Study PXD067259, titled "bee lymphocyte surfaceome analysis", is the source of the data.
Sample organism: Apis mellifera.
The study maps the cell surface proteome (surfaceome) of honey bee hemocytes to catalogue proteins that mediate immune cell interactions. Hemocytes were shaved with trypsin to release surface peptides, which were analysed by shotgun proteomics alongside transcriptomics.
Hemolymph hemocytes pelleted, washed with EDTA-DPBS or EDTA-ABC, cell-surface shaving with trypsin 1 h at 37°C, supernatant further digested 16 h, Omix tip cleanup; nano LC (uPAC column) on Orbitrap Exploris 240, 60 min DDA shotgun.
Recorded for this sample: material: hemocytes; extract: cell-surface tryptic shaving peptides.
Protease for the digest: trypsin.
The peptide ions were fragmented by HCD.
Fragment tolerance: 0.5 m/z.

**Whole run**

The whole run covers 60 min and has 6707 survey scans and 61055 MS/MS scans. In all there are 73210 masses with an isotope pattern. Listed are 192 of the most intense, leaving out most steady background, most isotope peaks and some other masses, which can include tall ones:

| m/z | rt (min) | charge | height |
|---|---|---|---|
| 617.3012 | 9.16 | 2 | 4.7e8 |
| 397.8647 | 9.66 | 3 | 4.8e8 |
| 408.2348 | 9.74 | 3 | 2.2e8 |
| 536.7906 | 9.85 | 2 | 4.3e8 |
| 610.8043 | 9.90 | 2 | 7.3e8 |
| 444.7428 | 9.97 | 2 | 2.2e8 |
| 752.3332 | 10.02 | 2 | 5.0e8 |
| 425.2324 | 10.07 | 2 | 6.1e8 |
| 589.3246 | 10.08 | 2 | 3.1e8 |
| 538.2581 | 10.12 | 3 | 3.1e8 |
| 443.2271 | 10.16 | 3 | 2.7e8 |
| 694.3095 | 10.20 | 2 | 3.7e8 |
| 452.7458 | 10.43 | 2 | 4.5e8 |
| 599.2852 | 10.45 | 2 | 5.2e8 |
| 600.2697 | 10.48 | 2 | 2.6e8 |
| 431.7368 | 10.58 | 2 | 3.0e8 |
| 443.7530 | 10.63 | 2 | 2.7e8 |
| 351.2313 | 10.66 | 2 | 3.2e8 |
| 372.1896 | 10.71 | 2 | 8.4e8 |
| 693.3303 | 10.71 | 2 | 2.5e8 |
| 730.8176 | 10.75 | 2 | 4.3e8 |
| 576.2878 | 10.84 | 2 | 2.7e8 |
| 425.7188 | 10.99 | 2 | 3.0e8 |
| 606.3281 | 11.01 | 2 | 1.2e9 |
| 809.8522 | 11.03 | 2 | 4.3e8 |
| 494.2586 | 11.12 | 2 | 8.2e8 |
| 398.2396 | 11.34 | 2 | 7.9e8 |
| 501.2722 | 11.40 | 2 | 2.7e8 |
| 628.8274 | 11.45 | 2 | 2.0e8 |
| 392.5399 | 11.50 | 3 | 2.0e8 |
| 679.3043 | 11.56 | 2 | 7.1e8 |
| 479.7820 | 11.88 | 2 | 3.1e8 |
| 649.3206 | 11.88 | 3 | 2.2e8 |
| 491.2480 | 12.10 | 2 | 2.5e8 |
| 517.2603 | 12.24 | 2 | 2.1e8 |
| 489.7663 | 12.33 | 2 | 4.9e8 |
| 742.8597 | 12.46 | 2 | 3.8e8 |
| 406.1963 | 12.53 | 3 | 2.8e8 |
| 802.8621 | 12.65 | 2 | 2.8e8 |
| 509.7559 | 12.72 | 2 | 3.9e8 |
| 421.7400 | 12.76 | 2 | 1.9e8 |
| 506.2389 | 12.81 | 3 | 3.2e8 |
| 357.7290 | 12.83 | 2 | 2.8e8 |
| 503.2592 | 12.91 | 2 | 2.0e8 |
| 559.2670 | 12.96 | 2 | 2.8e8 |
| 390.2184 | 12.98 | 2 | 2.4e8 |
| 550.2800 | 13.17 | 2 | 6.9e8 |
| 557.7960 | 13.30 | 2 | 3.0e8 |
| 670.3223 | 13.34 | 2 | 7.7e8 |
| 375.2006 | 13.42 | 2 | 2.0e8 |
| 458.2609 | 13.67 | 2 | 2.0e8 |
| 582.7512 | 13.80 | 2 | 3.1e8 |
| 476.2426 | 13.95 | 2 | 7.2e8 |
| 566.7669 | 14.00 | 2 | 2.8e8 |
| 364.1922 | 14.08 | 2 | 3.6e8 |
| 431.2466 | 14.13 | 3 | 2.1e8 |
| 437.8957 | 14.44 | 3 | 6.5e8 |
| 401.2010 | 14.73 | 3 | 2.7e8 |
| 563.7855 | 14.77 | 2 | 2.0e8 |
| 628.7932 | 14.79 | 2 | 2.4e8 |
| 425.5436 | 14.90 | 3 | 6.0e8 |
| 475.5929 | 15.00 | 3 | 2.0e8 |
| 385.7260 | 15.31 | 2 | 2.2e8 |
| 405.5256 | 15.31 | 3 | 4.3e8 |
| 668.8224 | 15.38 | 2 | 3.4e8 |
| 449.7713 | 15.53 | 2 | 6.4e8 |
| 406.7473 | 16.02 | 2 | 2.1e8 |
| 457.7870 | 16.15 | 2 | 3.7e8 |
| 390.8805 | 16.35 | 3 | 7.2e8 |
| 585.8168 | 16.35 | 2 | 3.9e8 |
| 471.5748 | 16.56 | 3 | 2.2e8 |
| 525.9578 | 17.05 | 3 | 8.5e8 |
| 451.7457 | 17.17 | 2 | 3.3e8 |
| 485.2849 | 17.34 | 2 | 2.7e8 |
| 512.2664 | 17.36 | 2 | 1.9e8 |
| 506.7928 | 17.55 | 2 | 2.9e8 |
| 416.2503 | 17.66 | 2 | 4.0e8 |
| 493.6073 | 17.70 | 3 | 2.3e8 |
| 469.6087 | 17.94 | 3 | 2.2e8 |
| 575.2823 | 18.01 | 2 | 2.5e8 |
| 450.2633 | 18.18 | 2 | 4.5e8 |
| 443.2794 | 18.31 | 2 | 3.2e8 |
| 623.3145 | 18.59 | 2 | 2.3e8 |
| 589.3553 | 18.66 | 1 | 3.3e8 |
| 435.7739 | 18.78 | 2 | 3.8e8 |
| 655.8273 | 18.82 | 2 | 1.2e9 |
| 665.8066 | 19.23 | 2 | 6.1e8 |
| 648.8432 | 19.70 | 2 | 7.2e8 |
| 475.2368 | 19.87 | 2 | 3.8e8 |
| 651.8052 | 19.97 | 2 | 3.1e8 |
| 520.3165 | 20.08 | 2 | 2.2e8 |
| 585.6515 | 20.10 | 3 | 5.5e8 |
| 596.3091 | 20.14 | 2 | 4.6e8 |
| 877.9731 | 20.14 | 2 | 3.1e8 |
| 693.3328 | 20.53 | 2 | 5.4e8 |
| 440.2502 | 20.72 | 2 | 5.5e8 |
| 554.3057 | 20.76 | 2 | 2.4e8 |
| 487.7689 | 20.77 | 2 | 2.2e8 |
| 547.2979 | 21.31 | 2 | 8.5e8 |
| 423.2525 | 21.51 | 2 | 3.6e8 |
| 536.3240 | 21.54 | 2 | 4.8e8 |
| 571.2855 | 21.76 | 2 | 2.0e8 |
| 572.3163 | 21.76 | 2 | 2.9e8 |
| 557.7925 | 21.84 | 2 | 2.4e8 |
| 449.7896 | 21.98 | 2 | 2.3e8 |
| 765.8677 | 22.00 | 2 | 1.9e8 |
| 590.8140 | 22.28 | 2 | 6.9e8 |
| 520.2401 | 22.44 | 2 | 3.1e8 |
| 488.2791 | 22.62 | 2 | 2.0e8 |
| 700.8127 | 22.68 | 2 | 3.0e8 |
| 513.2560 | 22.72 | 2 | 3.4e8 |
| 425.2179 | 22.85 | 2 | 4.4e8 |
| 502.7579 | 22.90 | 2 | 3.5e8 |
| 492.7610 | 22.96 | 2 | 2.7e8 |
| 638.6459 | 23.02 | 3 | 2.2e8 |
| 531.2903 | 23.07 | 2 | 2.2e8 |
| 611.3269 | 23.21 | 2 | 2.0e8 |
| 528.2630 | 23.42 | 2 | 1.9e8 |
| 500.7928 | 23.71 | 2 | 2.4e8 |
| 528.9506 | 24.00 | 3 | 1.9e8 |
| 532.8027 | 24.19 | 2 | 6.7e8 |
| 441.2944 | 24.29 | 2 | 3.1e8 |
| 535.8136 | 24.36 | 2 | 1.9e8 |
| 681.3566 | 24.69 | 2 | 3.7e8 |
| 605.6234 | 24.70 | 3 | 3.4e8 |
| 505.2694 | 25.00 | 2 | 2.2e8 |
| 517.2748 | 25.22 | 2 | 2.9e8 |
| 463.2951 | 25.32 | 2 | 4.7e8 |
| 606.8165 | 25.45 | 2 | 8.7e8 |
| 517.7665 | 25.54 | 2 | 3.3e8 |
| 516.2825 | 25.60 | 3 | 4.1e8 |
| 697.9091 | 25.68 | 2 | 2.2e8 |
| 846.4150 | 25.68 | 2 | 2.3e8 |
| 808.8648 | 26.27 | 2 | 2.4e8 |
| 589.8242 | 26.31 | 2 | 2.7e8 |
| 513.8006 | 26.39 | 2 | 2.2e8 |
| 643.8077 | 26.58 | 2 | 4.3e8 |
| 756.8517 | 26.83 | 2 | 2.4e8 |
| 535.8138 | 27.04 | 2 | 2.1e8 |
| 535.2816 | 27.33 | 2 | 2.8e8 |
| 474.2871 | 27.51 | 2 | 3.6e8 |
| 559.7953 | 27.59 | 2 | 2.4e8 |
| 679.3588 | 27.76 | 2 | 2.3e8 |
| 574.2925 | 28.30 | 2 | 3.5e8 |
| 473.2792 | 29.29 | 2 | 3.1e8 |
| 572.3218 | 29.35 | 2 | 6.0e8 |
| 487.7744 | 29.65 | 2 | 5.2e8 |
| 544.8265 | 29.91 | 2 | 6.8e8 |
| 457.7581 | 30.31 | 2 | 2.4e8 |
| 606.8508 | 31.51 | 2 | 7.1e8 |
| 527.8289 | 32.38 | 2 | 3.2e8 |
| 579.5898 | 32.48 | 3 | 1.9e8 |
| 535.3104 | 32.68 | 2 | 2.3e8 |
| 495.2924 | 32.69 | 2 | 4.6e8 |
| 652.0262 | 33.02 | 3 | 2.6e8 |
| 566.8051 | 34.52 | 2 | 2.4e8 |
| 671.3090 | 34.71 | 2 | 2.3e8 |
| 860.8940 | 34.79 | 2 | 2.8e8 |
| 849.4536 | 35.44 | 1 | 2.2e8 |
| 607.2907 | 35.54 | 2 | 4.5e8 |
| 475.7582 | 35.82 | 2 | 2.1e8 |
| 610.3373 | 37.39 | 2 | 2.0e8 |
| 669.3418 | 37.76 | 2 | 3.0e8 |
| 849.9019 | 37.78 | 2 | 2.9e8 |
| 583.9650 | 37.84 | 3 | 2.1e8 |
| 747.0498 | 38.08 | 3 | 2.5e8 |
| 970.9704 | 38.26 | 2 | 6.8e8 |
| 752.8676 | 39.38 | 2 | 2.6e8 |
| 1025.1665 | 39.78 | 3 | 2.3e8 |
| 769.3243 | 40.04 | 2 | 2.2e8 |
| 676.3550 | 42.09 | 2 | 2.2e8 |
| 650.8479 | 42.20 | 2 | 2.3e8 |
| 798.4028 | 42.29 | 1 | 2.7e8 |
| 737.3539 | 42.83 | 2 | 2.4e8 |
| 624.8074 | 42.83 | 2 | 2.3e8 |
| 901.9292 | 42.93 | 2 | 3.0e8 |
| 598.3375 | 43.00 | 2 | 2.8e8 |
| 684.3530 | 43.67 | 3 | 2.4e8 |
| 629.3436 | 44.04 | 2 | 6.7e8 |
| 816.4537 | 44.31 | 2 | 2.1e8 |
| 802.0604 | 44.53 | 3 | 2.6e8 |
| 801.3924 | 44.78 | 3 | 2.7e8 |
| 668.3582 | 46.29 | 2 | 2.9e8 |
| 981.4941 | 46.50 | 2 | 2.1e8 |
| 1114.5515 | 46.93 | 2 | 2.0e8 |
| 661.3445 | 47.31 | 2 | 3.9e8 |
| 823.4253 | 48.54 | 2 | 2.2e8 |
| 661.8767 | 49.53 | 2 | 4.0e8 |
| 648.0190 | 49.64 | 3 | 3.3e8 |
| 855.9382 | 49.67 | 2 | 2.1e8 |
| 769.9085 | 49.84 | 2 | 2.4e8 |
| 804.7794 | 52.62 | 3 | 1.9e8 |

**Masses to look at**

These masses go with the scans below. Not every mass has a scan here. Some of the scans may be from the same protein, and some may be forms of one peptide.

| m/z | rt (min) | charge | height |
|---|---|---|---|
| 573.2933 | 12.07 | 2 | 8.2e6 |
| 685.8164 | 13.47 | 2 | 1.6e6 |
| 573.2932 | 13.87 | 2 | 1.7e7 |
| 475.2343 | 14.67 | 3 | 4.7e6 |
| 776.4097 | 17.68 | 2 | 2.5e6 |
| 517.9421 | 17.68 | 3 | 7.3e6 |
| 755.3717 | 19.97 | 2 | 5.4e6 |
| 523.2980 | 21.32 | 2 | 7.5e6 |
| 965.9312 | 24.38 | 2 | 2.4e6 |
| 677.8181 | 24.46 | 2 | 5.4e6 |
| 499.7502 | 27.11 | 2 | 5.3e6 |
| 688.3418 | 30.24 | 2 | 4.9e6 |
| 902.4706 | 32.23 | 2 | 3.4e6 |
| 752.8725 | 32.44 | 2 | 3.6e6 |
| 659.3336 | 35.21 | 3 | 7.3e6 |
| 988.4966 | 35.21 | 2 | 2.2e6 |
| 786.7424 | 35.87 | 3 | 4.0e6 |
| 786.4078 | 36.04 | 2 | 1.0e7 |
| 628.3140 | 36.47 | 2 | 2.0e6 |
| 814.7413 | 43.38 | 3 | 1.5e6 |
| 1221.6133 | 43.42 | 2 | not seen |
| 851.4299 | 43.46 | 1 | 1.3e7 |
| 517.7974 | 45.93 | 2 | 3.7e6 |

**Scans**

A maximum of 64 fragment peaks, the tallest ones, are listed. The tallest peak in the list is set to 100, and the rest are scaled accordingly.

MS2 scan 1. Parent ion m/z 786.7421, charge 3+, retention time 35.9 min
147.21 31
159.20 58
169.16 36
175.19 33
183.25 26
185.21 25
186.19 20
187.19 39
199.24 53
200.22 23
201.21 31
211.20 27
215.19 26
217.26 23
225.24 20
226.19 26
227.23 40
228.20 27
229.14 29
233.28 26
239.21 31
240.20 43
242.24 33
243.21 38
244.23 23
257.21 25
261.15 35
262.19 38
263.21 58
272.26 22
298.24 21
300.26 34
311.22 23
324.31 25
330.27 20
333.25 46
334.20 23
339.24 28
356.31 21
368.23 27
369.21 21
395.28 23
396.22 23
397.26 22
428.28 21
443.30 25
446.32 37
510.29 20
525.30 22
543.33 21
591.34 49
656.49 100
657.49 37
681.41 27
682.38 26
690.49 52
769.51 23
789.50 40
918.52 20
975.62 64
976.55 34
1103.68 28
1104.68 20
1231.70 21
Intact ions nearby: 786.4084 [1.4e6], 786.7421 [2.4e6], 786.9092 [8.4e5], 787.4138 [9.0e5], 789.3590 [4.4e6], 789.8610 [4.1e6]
Peak labels: 159.20 -> Imm-W, 175.19 -> y1, 229.14 -> a2, 239.21 -> b2-18, 240.20 -> b2-17, 257.21 -> b2, 368.23 -> b3-18, 395.28 -> y7(2+), 443.30 -> b7(2+), 543.33 -> y10-18(2+), 591.34 -> y5, 681.41 -> b6-18, 690.49 -> y6, 789.50 -> y7, 918.52 -> y8, 975.62 -> y9, 976.55 -> y9 13C, 1103.68 -> y10, 1104.68 -> y10 13C, 1231.70 -> y11
Likeliest peptide: QKEEAIWLQQQGEVVSTVER with an M+1 precursor
How sure: secure
Next best: nothing close
Source protein: Transport and Golgi organization protein 1 isoform X1 (LOC412103, A0A7M7L661)

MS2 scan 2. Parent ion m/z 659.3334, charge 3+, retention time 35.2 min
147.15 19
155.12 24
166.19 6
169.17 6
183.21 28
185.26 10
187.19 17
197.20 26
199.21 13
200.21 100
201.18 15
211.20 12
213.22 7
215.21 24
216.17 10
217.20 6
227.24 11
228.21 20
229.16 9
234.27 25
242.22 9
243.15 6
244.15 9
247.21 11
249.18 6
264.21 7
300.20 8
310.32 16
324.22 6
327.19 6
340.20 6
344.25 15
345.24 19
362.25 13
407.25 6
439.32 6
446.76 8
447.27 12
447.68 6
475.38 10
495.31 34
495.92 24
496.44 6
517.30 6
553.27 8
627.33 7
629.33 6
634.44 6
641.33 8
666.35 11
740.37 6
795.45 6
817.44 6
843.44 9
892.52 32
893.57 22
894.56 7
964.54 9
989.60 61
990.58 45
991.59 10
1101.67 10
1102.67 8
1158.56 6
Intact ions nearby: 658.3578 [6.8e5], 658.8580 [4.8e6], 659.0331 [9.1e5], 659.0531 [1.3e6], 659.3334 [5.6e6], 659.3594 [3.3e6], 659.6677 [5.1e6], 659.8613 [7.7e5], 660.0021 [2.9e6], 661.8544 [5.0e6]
Peak labels: 147.15 -> y1, 200.21 -> a2, 211.20 -> b2-17, 228.21 -> b2, 234.27 -> y2, 344.25 -> y3-18, 362.25 -> y3, 475.38 -> y4, 817.44 -> y7, 964.54 -> y8, 1101.67 -> y9, 1102.67 -> y9 13C
Likeliest peptide: NIQYENIHFENVIQSK
How sure: secure
Next best: nothing close
Source protein: Transport and Golgi organization protein 1 isoform X1 (LOC412103, A0A7M7L661)

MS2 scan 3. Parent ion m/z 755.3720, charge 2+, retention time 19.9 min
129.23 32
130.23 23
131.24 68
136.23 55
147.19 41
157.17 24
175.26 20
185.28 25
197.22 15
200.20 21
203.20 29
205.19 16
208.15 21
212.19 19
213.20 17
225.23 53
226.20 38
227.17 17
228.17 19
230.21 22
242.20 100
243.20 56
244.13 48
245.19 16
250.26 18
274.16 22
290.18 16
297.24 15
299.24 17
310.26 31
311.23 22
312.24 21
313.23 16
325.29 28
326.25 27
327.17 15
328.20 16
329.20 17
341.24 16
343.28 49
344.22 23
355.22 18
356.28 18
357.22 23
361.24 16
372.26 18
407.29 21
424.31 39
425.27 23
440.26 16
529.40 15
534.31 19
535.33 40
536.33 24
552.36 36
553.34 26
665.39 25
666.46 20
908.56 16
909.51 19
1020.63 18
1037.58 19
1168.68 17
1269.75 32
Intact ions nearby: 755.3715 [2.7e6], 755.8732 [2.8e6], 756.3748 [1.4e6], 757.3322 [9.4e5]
Peak labels: 129.23 -> y1-18, 136.23 -> Imm-Y, 147.19 -> y1, 225.23 -> b2-17, 242.20 -> b2, 310.26 -> y2, 325.29 -> b3-18, 343.28 -> b3, 407.29 -> y3-17, 424.31 -> y3, 534.31 -> y4-18, 535.33 -> y4-17, 552.36 -> y4, 665.39 -> y5, 908.56 -> y7
Likeliest peptide: IQTMQNEIQNYK
How sure: secure
Next best: nothing close
Source protein: Transport and Golgi organization protein 1 isoform X1 (LOC412103, A0A7M7L661)

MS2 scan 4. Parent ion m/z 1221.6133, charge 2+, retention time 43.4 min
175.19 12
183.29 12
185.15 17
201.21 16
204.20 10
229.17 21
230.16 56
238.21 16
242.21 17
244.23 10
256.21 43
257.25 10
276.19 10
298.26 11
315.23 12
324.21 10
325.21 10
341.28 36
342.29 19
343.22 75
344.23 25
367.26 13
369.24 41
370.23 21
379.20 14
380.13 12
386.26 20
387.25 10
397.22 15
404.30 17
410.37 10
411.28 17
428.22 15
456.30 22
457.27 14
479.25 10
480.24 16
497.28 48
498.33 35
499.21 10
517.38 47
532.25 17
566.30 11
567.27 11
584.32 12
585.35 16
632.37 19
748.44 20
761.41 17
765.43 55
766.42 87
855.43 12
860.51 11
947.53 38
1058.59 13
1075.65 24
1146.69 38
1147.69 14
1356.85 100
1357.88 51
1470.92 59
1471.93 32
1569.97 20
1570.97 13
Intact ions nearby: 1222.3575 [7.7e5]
Peak labels: 175.19 -> y1, 201.21 -> a2, 229.17 -> b2, 276.19 -> y2, 324.21 -> b3-18, 342.29 -> b3, 386.26 -> y3-18, 404.30 -> y3, 411.28 -> b4-18, 517.38 -> y4, 632.37 -> y5, 761.41 -> y6, 855.43 -> b8-18, 860.51 -> y7, 947.53 -> y8, 1058.59 -> a10 or y9-17, 1075.65 -> y9, 1146.69 -> y10, 1147.69 -> y10 13C, 1356.85 -> y12, 1357.88 -> y12 13C, 1470.92 -> y13, 1471.93 -> y13 13C, 1569.97 -> y14, 1570.97 -> y14 13C
Likeliest peptide: EVLSSNNEVNPLAQSVEDLQTR
How sure: secure
Next best: nothing close
Source protein: Transport and Golgi organization protein 1 isoform X1 (LOC412103, A0A7M7L661)

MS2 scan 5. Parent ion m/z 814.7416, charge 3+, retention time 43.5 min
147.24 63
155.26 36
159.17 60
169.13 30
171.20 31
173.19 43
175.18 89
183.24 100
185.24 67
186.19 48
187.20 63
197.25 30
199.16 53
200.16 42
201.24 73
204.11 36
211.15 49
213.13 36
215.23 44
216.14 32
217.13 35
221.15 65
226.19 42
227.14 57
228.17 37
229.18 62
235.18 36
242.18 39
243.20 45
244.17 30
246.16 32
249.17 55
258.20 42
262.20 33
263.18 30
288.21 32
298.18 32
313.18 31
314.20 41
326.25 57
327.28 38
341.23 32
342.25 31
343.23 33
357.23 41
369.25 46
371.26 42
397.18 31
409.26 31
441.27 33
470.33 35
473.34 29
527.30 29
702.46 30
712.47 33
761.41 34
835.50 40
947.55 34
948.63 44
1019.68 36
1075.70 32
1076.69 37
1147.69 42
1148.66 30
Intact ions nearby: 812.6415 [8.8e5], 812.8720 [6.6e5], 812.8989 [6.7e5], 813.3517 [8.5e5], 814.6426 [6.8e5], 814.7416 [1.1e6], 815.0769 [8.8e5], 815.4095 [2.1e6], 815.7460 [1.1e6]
The same neutral mass as scan 4, at another charge and at about the same time. Shared peaks include scan 4's b2, y1, y6, y8 and y9.
Peak labels: 175.18 -> y1, 201.24 -> a2, 229.18 -> b2, 314.20 -> a3, 761.41 -> y6, 947.55 -> y8, 1075.70 -> y9
Likeliest peptide: EVLSSNNEVNPLAQSVEDLQTR
How sure: probable
Next best: nothing close
Source protein: Transport and Golgi organization protein 1 isoform X1 (LOC412103, A0A7M7L661)

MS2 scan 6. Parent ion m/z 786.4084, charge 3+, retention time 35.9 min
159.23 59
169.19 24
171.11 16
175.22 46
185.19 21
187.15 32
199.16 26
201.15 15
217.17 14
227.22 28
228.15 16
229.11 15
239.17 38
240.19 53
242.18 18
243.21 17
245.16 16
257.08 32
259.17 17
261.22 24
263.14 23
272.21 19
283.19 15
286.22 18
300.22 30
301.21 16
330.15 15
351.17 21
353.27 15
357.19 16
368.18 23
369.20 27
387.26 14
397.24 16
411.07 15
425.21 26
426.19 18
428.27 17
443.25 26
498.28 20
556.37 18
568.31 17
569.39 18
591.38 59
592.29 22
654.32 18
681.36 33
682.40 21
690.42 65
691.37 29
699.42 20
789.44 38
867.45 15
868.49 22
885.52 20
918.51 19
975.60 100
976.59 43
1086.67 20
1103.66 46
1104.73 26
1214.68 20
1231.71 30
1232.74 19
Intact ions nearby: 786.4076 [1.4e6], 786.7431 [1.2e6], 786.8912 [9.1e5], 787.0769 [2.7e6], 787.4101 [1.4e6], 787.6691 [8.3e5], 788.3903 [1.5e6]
Peak labels: 159.23 -> Imm-W, 175.22 -> y1, 239.17 -> b2-18, 240.19 -> b2-17, 257.08 -> b2, 286.22 -> y2-18, 368.18 -> b3-18, 369.20 -> b3-17, 443.25 -> b7(2+), 498.28 -> b4-17, 568.31 -> b5-18, 591.38 -> y5, 592.29 -> y5 13C, 681.36 -> b6-18, 690.42 -> y6, 691.37 -> y6 13C, 699.42 -> b6, 789.44 -> y7, 867.45 -> b7-18, 868.49 -> b7-17, 885.52 -> b7, 918.51 -> y8, 975.60 -> y9, 976.59 -> y9 13C, 1103.66 -> y10, 1104.73 -> y10 13C, 1214.68 -> y11-17, 1231.71 -> y11, 1232.74 -> y11 13C
Likeliest peptide: QKEEAIWLQQQGEVVSTVER
How sure: secure
Next best: nothing close
Source protein: Transport and Golgi organization protein 1 isoform X1 (LOC412103, A0A7M7L661)

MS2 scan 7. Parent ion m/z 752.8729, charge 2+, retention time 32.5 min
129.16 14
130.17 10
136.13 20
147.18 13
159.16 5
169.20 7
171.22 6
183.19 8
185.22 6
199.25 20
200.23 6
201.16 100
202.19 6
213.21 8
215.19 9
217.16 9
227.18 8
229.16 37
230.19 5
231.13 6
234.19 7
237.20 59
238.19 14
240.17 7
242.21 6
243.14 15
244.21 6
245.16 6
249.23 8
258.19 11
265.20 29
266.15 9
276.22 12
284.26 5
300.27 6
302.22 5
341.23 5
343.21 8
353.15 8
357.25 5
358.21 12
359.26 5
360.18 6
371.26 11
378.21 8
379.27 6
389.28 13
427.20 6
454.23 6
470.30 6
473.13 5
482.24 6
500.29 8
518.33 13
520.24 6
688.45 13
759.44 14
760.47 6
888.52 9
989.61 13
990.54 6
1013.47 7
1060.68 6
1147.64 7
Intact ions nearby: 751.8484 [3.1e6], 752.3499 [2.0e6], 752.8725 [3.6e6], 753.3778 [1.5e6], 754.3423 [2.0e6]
Peak labels: 129.16 -> y1-18, 147.18 -> y1, 201.16 -> a2, 229.16 -> b2, 258.19 -> y2-18, 276.22 -> y2, 358.21 -> b3, 371.26 -> y3-18 or y7-18(2+), 389.28 -> y3, 427.20 -> b4-18, 500.29 -> y4-18, 518.33 -> y4, 688.45 -> y6, 759.44 -> y7, 760.47 -> y7 13C, 888.52 -> y8, 989.61 -> y9, 990.54 -> y9 13C, 1060.68 -> y10, 1147.64 -> y11
Likeliest peptide: DLESATEAGLELEK
How sure: secure
Next best: nothing close
Source protein: Transport and Golgi organization protein 1 isoform X1 (LOC412103, A0A7M7L661)

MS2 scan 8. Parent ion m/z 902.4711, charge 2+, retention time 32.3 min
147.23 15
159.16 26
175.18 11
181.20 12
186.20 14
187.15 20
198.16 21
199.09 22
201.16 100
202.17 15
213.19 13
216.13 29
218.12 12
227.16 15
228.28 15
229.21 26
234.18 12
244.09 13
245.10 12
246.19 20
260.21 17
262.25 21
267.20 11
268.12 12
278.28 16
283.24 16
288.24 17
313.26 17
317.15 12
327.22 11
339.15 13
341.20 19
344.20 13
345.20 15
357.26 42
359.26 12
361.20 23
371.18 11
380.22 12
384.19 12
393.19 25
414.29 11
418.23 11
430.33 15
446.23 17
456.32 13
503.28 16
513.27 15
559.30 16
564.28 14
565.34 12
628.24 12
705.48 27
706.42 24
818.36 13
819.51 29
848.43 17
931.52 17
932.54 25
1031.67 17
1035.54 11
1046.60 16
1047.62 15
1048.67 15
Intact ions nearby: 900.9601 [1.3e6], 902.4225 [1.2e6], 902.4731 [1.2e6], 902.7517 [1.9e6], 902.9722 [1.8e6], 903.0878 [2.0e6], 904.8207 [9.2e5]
Peak labels: 147.23 -> y1, 201.16 -> a2, 229.21 -> b2, 260.21 -> y2, 339.15 -> b3-18, 357.26 -> b3, 503.28 -> y4 or a5, 513.27 -> b5-18, 705.48 -> y6, 931.52 -> y8
Likeliest peptide: DIQSSENVIITTNEIK
How sure: secure
Next best: nothing close
Source protein: Transport and Golgi organization protein 1 isoform X1 (LOC412103, A0A7M7L661)

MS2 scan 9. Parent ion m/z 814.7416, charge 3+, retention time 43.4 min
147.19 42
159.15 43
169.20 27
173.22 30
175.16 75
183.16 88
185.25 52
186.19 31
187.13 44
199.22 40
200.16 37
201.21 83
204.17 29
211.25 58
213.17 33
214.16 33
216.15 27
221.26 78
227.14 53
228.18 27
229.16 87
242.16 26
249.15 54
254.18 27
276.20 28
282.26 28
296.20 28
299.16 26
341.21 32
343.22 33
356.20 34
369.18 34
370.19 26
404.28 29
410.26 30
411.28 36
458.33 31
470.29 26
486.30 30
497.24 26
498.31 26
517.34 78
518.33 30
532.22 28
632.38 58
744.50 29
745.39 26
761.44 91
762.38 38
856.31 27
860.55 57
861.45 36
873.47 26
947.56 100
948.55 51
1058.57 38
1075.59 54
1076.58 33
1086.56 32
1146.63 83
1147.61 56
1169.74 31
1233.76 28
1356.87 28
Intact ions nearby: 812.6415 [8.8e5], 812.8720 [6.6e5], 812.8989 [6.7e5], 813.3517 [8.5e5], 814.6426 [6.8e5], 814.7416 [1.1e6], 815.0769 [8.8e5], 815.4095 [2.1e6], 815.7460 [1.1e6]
Same precursor as scan 5 and at about the same time. Recurring here: scan 5's b2, y1, y6, y8 and y9.
Peak labels: 175.16 -> y1, 201.21 -> a2, 229.16 -> b2, 276.20 -> y2, 404.28 -> y3, 411.28 -> b4-18, 517.34 -> y4, 518.33 -> y4 13C, 632.38 -> y5, 761.44 -> y6, 762.38 -> y6 13C, 860.55 -> y7, 861.45 -> y7 13C, 873.47 -> b8, 947.56 -> y8, 948.55 -> y8 13C, 1075.59 -> y9, 1076.58 -> y9 13C, 1086.56 -> b10, 1146.63 -> y10, 1147.61 -> y10 13C, 1356.87 -> y12
Likeliest peptide: EVLSSNNEVNPLAQSVEDLQTR
How sure: secure
Next best: nothing close
Source protein: Transport and Golgi organization protein 1 isoform X1 (LOC412103, A0A7M7L661)

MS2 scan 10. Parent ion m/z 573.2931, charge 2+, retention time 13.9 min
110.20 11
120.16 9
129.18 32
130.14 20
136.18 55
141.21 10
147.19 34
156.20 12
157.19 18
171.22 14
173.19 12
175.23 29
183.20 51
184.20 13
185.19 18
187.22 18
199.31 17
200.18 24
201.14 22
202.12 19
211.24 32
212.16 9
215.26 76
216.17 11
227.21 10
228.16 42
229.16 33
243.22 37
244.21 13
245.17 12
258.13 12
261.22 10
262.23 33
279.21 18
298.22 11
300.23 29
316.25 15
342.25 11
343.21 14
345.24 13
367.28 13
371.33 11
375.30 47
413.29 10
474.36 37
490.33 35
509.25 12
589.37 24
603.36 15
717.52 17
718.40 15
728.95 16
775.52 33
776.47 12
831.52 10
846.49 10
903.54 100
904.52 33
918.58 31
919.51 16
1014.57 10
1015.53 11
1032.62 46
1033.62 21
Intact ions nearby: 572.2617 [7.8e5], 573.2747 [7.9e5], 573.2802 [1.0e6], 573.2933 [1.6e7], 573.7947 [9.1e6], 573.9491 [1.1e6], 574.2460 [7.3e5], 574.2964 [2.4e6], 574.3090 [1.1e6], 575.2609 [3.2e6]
Peak labels: 129.18 -> y1-18, 147.19 -> y1, 200.18 -> a2, 211.24 -> b2-17, 228.16 -> b2, 262.23 -> y2, 298.22 -> b3-17, 375.30 -> y3, 490.33 -> y4, 603.36 -> y5, 717.52 -> y6, 831.52 -> y7, 918.58 -> y8, 919.51 -> y8 13C, 1014.57 -> y9-18, 1015.53 -> y9-17, 1032.62 -> y9, 1033.62 -> y9 13C
Likeliest peptide: LNSNNLDLDK
How sure: secure
Next best: nothing close
Source protein: Transport and Golgi organization protein 1 isoform X1 (LOC412103, A0A7M7L661)

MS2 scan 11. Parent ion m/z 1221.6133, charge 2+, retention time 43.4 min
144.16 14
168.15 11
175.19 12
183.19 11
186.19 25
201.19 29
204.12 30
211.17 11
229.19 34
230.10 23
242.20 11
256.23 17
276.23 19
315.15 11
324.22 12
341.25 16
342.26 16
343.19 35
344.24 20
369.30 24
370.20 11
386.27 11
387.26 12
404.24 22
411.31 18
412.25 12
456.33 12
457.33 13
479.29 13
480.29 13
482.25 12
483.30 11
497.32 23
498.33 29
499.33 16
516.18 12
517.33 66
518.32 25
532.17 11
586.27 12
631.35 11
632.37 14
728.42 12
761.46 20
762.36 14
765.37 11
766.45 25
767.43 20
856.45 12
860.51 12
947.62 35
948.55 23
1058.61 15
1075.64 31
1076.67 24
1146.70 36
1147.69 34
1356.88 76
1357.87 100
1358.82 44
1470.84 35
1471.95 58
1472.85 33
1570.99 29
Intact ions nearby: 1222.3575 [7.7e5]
Same precursor as scan 4 and at about the same time. Shared peaks include scan 4's y5, y6, y7, y8, y9, y10, y12 and y13.
Peak labels: 175.19 -> y1, 201.19 -> a2, 211.17 -> b2-18, 229.19 -> b2, 276.23 -> y2, 324.22 -> b3-18, 342.26 -> b3, 386.27 -> y3-18, 387.26 -> y3-17, 404.24 -> y3, 411.31 -> b4-18, 498.33 -> b5-18, 517.33 -> y4, 518.32 -> y4 13C, 632.37 -> y5, 761.46 -> y6, 856.45 -> b8-17, 860.51 -> y7, 947.62 -> y8, 948.55 -> y8 13C, 1058.61 -> a10 or y9-17, 1075.64 -> y9, 1076.67 -> y9 13C, 1146.70 -> y10, 1356.88 -> y12, 1470.84 -> y13
Likeliest peptide: EVLSSNNEVNPLAQSVEDLQTR
How sure: secure
Next best: nothing close
Source protein: Transport and Golgi organization protein 1 isoform X1 (LOC412103, A0A7M7L661)

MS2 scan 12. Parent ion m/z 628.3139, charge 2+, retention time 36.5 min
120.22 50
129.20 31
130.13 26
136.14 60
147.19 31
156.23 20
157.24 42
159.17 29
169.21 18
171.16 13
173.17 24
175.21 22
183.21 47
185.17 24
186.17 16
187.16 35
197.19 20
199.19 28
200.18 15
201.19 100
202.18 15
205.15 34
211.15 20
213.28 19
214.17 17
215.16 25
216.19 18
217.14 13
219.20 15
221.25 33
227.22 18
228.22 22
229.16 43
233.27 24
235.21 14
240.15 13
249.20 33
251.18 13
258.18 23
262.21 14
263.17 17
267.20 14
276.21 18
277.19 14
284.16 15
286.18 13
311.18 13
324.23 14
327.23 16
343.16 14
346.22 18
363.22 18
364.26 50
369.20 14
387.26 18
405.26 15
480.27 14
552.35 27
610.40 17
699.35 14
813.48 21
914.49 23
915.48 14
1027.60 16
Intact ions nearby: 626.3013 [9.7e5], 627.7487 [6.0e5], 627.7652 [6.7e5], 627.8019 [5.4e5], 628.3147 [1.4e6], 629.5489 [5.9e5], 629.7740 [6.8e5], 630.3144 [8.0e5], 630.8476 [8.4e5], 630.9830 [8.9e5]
Peak labels: 120.22 -> Imm-F, 129.20 -> y1-18, 147.19 -> y1, 201.19 -> a2, 211.15 -> b2-18, 229.16 -> b2, 258.18 -> y2-18, 276.21 -> y2, 324.23 -> b3-18, 387.26 -> y3-18, 405.26 -> y3, 552.35 -> y4, 699.35 -> y5, 813.48 -> y6, 914.49 -> y7, 915.48 -> y7 13C, 1027.60 -> y8
Likeliest peptide: EVLTNFFEEK
How sure: secure
Next best: nothing close
Source protein: Transport and Golgi organization protein 1 isoform X1 (LOC412103, A0A7M7L661)

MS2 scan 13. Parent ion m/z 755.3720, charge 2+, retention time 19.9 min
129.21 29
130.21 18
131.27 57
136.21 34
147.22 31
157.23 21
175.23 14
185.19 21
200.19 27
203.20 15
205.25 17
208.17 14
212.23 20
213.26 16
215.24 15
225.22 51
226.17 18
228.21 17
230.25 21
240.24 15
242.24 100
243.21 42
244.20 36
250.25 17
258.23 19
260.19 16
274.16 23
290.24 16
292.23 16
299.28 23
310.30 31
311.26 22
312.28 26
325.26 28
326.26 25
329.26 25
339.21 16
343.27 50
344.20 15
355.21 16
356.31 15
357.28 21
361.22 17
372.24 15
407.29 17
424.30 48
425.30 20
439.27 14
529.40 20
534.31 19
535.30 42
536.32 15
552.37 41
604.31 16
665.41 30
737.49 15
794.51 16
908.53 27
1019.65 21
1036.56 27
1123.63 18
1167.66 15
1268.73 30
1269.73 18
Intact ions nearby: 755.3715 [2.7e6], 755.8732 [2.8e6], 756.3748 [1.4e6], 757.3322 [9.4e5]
The same precursor as scan 3 and at about the same time. Recurring here: scan 3's b2, b3, y1, y2, y3, y4, y5 and y7.
Peak labels: 129.21 -> y1-18, 136.21 -> Imm-Y, 147.22 -> y1, 225.22 -> b2-17, 242.24 -> b2, 292.23 -> y2-18, 310.30 -> y2, 325.26 -> b3-18, 343.27 -> b3, 407.29 -> y3-17, 424.30 -> y3, 534.31 -> y4-18, 535.30 -> y4-17, 536.32 -> y4-17 13C, 552.37 -> y4, 665.41 -> y5, 794.51 -> y6, 908.53 -> y7, 1036.56 -> y8, 1167.66 -> y9, 1268.73 -> y10, 1269.73 -> y10 13C
Likeliest peptide: IQTMQNEIQNYK
How sure: secure
Next best: nothing close
Source protein: Transport and Golgi organization protein 1 isoform X1 (LOC412103, A0A7M7L661)

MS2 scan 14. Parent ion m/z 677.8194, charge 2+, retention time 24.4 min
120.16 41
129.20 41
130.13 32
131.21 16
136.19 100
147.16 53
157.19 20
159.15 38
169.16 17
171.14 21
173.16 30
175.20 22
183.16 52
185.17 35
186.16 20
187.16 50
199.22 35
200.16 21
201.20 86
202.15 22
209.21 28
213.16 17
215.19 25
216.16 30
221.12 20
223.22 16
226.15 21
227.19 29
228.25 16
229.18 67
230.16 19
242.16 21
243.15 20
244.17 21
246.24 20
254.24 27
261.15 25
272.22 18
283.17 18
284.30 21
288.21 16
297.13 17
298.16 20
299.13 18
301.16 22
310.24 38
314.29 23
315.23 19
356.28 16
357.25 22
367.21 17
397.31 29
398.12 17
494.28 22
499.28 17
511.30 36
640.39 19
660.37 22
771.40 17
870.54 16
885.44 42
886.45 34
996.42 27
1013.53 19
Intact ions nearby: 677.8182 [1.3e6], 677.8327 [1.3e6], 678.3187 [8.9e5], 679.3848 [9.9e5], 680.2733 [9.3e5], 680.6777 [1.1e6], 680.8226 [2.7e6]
Peak labels: 129.20 -> y1-18, 136.19 -> Imm-Y, 147.16 -> y1, 201.20 -> a2, 229.18 -> b2, 310.24 -> y2, 314.29 -> a3, 397.31 -> y3, 494.28 -> y4-17, 511.30 -> y4, 640.39 -> y5, 771.40 -> y6, 885.44 -> y7, 996.42 -> y8-17, 1013.53 -> y8
Likeliest peptide: IDIQNMENSYK
How sure: secure
Next best: nothing close
Source protein: Transport and Golgi organization protein 1 isoform X1 (LOC412103, A0A7M7L661)

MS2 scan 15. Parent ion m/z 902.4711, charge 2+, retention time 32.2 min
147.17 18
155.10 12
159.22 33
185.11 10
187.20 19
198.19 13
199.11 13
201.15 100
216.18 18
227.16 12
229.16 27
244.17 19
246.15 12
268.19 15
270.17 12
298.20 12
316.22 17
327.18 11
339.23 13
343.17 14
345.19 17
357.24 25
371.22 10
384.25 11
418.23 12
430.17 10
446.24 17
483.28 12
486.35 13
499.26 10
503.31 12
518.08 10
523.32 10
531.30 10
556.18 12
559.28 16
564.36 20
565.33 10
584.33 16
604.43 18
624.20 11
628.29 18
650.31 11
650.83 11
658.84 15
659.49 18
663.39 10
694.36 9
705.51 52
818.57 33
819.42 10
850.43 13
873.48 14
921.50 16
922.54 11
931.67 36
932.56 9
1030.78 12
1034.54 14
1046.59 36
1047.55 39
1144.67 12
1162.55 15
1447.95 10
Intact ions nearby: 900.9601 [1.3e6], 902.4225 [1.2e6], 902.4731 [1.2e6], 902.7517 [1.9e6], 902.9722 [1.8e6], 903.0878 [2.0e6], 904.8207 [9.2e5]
Same precursor as scan 8 and at about the same time. Shared peaks include scan 8's b2, b3, y1, y6 and y8.
Peak labels: 147.17 -> y1, 201.15 -> a2, 229.16 -> b2, 339.23 -> b3-18, 357.24 -> b3, 486.35 -> y4-17, 503.31 -> y4 or a5, 531.30 -> b5, 604.43 -> y5, 705.51 -> y6, 818.57 -> y7, 819.42 -> y7 13C, 873.48 -> b8, 931.67 -> y8, 932.56 -> y8 13C, 1030.78 -> y9, 1144.67 -> y10, 1447.95 -> y13
Likeliest peptide: DIQSSENVIITTNEIK
How sure: secure
Next best: nothing close
Source protein: Transport and Golgi organization protein 1 isoform X1 (LOC412103, A0A7M7L661)

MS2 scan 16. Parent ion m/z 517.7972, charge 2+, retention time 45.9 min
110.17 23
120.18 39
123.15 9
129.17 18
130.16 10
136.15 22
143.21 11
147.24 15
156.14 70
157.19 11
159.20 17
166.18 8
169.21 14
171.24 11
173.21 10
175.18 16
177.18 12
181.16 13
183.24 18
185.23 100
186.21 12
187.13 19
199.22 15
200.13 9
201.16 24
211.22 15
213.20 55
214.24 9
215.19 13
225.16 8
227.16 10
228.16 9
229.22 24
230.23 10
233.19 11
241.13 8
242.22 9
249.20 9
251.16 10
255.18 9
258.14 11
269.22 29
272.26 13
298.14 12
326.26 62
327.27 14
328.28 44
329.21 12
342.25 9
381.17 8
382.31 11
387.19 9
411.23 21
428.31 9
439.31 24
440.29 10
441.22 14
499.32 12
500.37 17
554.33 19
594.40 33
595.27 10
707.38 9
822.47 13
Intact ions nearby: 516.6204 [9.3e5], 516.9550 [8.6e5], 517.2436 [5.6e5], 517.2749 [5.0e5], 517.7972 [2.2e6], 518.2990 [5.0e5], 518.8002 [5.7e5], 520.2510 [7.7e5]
Peak labels: 110.17 -> Imm-H, 156.14 -> y1, 185.23 -> a2, 213.20 -> b2, 249.20 -> y4(2+), 251.16 -> y2-18, 269.22 -> y2, 328.28 -> b3, 382.31 -> y3, 594.40 -> y5, 595.27 -> y5 13C, 707.38 -> y6, 822.47 -> y7
Likeliest peptide: VLDLPDLIH
How sure: secure
Next best: nothing close
Source protein: Transport and Golgi organization protein 1 isoform X1 (LOC412103, A0A7M7L661)

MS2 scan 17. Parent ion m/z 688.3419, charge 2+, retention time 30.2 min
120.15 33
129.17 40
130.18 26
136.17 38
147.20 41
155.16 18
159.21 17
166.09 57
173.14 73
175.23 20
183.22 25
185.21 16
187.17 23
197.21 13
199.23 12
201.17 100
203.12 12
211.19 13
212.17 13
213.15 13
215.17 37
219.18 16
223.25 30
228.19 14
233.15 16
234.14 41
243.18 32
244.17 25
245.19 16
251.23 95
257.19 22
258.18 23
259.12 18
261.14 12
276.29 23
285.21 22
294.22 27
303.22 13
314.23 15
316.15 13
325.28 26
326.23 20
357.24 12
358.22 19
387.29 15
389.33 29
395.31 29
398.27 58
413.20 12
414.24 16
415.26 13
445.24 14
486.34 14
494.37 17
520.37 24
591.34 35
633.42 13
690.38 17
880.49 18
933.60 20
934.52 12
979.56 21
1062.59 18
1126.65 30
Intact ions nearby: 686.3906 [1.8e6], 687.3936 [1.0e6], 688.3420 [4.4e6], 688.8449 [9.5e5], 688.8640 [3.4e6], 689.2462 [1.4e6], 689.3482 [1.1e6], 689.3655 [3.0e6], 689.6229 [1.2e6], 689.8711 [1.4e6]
Peak labels: 129.17 -> y1-18, 147.20 -> y1, 173.14 -> a2, 183.22 -> b2-18, 201.17 -> b2, 258.18 -> y2-18, 276.29 -> y2, 314.23 -> b3, 389.33 -> y3, 520.37 -> y4, 591.34 -> y5, 690.38 -> y6, 933.60 -> y8, 934.52 -> y8 13C, 1062.59 -> y9
Likeliest peptide: AELEDQVAMLEK
How sure: secure
Next best: nothing close
Source protein: Transport and Golgi organization protein 1 isoform X1 (LOC412103, A0A7M7L661)

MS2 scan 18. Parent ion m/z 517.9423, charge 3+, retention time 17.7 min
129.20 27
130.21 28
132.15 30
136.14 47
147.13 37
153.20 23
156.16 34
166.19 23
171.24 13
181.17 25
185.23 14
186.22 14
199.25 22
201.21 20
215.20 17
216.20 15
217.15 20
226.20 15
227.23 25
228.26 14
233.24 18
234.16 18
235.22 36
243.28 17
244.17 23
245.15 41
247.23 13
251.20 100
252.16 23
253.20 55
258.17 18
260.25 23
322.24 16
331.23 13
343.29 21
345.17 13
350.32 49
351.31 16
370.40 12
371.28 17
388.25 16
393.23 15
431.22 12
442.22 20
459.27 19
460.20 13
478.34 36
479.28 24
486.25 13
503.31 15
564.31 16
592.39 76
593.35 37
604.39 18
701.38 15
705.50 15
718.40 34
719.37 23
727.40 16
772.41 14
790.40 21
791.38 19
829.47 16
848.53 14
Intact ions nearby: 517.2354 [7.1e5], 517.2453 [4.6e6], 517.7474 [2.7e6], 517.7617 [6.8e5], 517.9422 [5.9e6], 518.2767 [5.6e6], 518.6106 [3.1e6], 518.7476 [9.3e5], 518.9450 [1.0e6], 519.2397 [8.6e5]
Peak labels: 147.13 -> y1, 251.20 -> b2, 260.25 -> y2, 322.24 -> a3, 350.32 -> b3, 351.31 -> b3 13C, 371.28 -> y3-17, 388.25 -> y3, 478.34 -> b4, 486.25 -> y4-17, 503.31 -> y4, 592.39 -> b5, 593.35 -> b5 13C, 604.39 -> y5, 705.50 -> b6, 718.40 -> y6
Likeliest peptide: LHVQNIENTDQIK
How sure: secure
Next best: nothing close
Source protein: Transport and Golgi organization protein 1 isoform X1 (LOC412103, A0A7M7L661)

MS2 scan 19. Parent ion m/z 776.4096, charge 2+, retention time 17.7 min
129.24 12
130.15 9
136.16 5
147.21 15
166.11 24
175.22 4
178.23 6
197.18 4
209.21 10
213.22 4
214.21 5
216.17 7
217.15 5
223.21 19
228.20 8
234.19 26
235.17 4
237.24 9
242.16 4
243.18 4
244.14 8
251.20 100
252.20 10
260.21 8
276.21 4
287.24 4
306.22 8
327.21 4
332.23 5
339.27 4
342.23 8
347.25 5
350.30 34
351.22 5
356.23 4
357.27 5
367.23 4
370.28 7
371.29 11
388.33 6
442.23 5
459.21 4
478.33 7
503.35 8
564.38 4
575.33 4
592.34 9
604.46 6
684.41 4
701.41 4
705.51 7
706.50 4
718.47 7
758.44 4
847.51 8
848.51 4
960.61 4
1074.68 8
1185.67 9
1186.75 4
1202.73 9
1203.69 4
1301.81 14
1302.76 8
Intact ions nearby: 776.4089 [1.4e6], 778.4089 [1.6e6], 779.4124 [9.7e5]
The same neutral mass as scan 18, in a different charge state and at about the same time. Shared peaks include scan 18's b5, b6, y1, y2, y3, y4, y5 and y6.
Peak labels: 129.24 -> y1-18, 147.21 -> y1, 223.21 -> a2, 234.19 -> b2-17, 251.20 -> b2, 260.21 -> y2, 332.23 -> b3-18, 350.30 -> b3, 351.22 -> b3 13C, 370.28 -> y3-18, 371.29 -> y3-17, 388.33 -> y3, 478.33 -> b4, 503.35 -> y4, 564.38 -> a5, 575.33 -> b5-17, 592.34 -> b5, 604.46 -> y5, 701.41 -> y6-17, 705.51 -> b6, 706.50 -> b6 13C, 718.47 -> y6, 847.51 -> y7, 848.51 -> y7 13C, 960.61 -> y8, 1074.68 -> y9, 1185.67 -> y10-17, 1186.75 -> y10-17 13C, 1202.73 -> y10, 1203.69 -> y10 13C, 1301.81 -> y11, 1302.76 -> y11 13C
Likeliest peptide: LHVQNIENTDQIK
How sure: secure
Next best: nothing close
Source protein: Transport and Golgi organization protein 1 isoform X1 (LOC412103, A0A7M7L661)

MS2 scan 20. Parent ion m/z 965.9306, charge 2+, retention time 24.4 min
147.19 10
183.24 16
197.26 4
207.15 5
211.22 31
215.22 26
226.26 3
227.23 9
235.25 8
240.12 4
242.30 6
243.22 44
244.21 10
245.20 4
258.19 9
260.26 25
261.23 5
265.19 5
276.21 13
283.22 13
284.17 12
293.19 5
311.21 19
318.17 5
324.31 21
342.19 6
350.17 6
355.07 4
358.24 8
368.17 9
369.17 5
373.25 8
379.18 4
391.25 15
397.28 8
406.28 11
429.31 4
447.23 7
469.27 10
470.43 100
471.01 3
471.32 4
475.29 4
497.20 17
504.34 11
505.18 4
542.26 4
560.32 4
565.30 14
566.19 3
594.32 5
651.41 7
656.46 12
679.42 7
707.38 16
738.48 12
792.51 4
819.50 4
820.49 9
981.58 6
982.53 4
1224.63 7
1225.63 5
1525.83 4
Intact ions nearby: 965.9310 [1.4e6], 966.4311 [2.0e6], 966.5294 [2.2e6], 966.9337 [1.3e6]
Peak labels: 147.19 -> y1, 215.22 -> a2, 243.22 -> b2, 258.19 -> y2-18, 276.21 -> y2, 373.25 -> y3-18, 391.25 -> y3, 406.28 -> b3, 504.34 -> y4, 505.18 -> y4 13C, 560.32 -> b5-18, 651.41 -> y5, 679.42 -> a6, 707.38 -> b6, 738.48 -> y6, 981.58 -> y8, 982.53 -> y8 13C, 1224.63 -> y10, 1225.63 -> y10 13C, 1525.83 -> y13
Likeliest peptide: IEYATENENESFIDEK
How sure: secure
Next best: nothing close
Source protein: Transport and Golgi organization protein 1 isoform X1 (LOC412103, A0A7M7L661)

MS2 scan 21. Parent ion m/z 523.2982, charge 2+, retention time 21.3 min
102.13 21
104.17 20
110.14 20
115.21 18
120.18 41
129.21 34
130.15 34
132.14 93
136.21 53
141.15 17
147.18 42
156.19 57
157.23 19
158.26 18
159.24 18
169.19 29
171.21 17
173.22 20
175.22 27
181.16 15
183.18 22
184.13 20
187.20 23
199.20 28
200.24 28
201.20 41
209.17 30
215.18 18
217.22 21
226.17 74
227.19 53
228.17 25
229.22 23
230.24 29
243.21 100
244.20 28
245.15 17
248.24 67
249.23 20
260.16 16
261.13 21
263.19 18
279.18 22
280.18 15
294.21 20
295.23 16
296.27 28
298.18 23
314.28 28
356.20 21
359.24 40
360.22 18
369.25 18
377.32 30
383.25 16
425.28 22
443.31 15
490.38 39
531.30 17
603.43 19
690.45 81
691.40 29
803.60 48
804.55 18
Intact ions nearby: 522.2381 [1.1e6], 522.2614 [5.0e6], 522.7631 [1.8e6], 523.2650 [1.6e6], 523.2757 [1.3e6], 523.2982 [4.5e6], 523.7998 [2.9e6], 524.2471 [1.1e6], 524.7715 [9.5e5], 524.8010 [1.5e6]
Peak labels: 129.21 -> y1-18, 147.18 -> y1, 215.18 -> a2, 226.17 -> b2-17, 230.24 -> y2-18, 243.21 -> b2, 248.24 -> y2, 356.20 -> b3, 377.32 -> y3, 425.28 -> b4-18, 443.31 -> b4, 490.38 -> y4, 603.43 -> y5, 690.45 -> y6, 691.40 -> y6 13C, 803.60 -> y7, 804.55 -> y7 13C
Likeliest peptide: NQISLLETK
How sure: secure
Next best: nothing close
Source protein: Transport and Golgi organization protein 1 isoform X1 (LOC412103, A0A7M7L661)

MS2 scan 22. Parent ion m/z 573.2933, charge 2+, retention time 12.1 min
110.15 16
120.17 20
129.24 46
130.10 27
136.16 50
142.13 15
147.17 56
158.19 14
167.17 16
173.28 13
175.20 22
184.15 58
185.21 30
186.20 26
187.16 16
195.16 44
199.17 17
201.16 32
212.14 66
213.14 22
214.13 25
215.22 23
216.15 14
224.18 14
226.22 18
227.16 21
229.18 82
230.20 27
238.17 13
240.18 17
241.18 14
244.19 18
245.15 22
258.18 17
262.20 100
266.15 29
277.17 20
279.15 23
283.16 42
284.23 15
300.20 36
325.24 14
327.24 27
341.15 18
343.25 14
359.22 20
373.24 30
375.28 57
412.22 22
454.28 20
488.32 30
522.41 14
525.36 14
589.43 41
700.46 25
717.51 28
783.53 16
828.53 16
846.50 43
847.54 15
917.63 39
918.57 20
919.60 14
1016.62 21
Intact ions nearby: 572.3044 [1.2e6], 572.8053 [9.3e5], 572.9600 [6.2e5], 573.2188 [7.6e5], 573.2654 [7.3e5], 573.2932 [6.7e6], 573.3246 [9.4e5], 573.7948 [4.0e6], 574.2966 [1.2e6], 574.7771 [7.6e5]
Peak labels: 129.24 -> y1-18, 147.17 -> y1, 201.16 -> a2, 212.14 -> b2-17, 229.18 -> b2, 244.19 -> y2-18, 245.15 -> y2-17, 262.20 -> y2, 283.16 -> b3-17, 300.20 -> b3, 359.22 -> y6(2+), 375.28 -> y3, 412.22 -> b4-17, 488.32 -> y4, 589.43 -> y5, 700.46 -> y6-17, 717.51 -> y6, 828.53 -> y7-18, 846.50 -> y7, 847.54 -> y7 13C, 917.63 -> y8, 918.57 -> y8 13C
Likeliest peptide: NNAEQTLIDK
How sure: secure
Next best: nothing close
Source protein: Transport and Golgi organization protein 1 isoform X1 (LOC412103, A0A7M7L661)

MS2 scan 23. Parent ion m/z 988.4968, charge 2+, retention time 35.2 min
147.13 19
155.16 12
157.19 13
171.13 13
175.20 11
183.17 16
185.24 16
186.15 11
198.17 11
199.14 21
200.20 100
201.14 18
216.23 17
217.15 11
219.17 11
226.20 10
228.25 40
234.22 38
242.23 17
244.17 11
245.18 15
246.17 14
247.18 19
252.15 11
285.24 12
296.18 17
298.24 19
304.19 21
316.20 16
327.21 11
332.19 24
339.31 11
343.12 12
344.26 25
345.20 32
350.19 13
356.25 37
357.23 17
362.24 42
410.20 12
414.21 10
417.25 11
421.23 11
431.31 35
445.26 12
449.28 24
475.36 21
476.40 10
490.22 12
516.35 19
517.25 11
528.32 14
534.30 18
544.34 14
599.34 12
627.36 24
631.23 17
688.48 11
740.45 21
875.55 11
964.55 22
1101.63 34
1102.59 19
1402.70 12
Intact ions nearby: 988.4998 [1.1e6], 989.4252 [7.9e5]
The same neutral mass as scan 2, at another charge and at about the same time. Recurring here: that scan's b2, y1, y2, y3, y4, y8 and y9.
Peak labels: 147.13 -> y1, 200.20 -> a2, 216.23 -> y2-18, 228.25 -> b2, 234.22 -> y2, 339.31 -> b3-17, 344.26 -> y3-18, 345.20 -> y3-17, 356.25 -> b3, 362.24 -> y3, 475.36 -> y4, 631.23 -> b5-17, 688.48 -> y6, 875.55 -> b7, 964.55 -> y8, 1101.63 -> y9, 1102.59 -> y9 13C, 1402.70 -> b11
Likeliest peptide: NIQYENIHFENVIQSK
How sure: secure
Next best: nothing close
Source protein: Transport and Golgi organization protein 1 isoform X1 (LOC412103, A0A7M7L661)

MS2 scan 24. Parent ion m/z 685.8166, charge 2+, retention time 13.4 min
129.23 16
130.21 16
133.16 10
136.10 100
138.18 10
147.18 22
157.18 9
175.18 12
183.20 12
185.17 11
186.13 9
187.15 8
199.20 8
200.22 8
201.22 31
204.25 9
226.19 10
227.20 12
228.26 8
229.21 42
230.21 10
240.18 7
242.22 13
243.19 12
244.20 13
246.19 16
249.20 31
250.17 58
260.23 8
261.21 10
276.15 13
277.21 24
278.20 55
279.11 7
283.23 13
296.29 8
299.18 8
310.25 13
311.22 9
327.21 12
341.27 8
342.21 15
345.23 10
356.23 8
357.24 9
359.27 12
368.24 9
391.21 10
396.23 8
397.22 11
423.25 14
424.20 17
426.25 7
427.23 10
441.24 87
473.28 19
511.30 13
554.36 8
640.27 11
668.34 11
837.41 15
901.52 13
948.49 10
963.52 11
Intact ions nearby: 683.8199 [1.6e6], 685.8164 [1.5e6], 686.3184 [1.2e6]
Relative to scan 14, the neutral mass is about 15.99 Da heavier. Recurring here: that scan's b2, y1, y2, y3, y4 and y5. Moved by the same mass: that scan's y7 to 901.52.
Peak labels: 129.23 -> y1-18, 136.10 -> Imm-Y, 147.18 -> y1, 201.22 -> a2, 229.21 -> b2, 310.25 -> y2, 342.21 -> b3, 397.22 -> y3, 511.30 -> y4, 640.27 -> y5, 901.52 -> y7
Likeliest peptide: IDIQNM(ox)ENSYK
How sure: secure
Next best: nothing close
Source protein: Transport and Golgi organization protein 1 isoform X1 (LOC412103, A0A7M7L661)

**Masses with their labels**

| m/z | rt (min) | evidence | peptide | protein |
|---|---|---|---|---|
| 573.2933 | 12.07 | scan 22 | NNAEQTLIDK | Transport and Golgi organization protein 1 isoform X1 (A0A7M7L661) |
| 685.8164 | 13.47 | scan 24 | IDIQNM(ox)ENSYK | Transport and Golgi organization protein 1 isoform X1 (A0A7M7L661) |
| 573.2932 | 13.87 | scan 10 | LNSNNLDLDK | Transport and Golgi organization protein 1 isoform X1 (A0A7M7L661) |
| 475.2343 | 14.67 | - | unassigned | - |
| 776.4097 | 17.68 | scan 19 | LHVQNIENTDQIK | Transport and Golgi organization protein 1 isoform X1 (A0A7M7L661) |
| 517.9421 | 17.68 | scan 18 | LHVQNIENTDQIK | Transport and Golgi organization protein 1 isoform X1 (A0A7M7L661) |
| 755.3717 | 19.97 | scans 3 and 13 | IQTMQNEIQNYK | Transport and Golgi organization protein 1 isoform X1 (A0A7M7L661) |
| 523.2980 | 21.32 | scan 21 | NQISLLETK | Transport and Golgi organization protein 1 isoform X1 (A0A7M7L661) |
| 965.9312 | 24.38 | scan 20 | IEYATENENESFIDEK | Transport and Golgi organization protein 1 isoform X1 (A0A7M7L661) |
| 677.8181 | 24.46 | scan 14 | IDIQNMENSYK | Transport and Golgi organization protein 1 isoform X1 (A0A7M7L661) |
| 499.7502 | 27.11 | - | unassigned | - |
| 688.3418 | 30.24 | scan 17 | AELEDQVAMLEK | Transport and Golgi organization protein 1 isoform X1 (A0A7M7L661) |
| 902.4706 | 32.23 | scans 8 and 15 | DIQSSENVIITTNEIK | Transport and Golgi organization protein 1 isoform X1 (A0A7M7L661) |
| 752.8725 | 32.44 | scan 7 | DLESATEAGLELEK | Transport and Golgi organization protein 1 isoform X1 (A0A7M7L661) |
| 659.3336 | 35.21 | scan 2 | NIQYENIHFENVIQSK | Transport and Golgi organization protein 1 isoform X1 (A0A7M7L661) |
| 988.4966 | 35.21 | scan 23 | NIQYENIHFENVIQSK | Transport and Golgi organization protein 1 isoform X1 (A0A7M7L661) |
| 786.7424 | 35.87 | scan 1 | QKEEAIWLQQQGEVVSTVER with an M+1 precursor | Transport and Golgi organization protein 1 isoform X1 (A0A7M7L661) |
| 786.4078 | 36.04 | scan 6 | QKEEAIWLQQQGEVVSTVER | Transport and Golgi organization protein 1 isoform X1 (A0A7M7L661) |
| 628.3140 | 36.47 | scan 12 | EVLTNFFEEK | Transport and Golgi organization protein 1 isoform X1 (A0A7M7L661) |
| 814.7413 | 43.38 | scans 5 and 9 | EVLSSNNEVNPLAQSVEDLQTR | Transport and Golgi organization protein 1 isoform X1 (A0A7M7L661) |
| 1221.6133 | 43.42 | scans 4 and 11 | EVLSSNNEVNPLAQSVEDLQTR | Transport and Golgi organization protein 1 isoform X1 (A0A7M7L661) |
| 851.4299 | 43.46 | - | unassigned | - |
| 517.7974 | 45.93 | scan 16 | VLDLPDLIH | Transport and Golgi organization protein 1 isoform X1 (A0A7M7L661) |

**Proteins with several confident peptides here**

- Scans 1, 2, 3, 4, 5, 6, 7, 8, 9, 10, 11, 12, 13, 14, 15, 16, 17, 18, 19, 20, 21, 22, 23 and 24: 15 peptides of Transport and Golgi organization protein 1 isoform X1 (LOC412103, A0A7M7L661). These scans cover residues 250-258, 271-286, 340-352, 419-429, 497-512, 541-556, 807-832, 836-857, 922-931, 970-979, 1047-1056, 1061-1092 and 1111-1119 of its 1345 residues.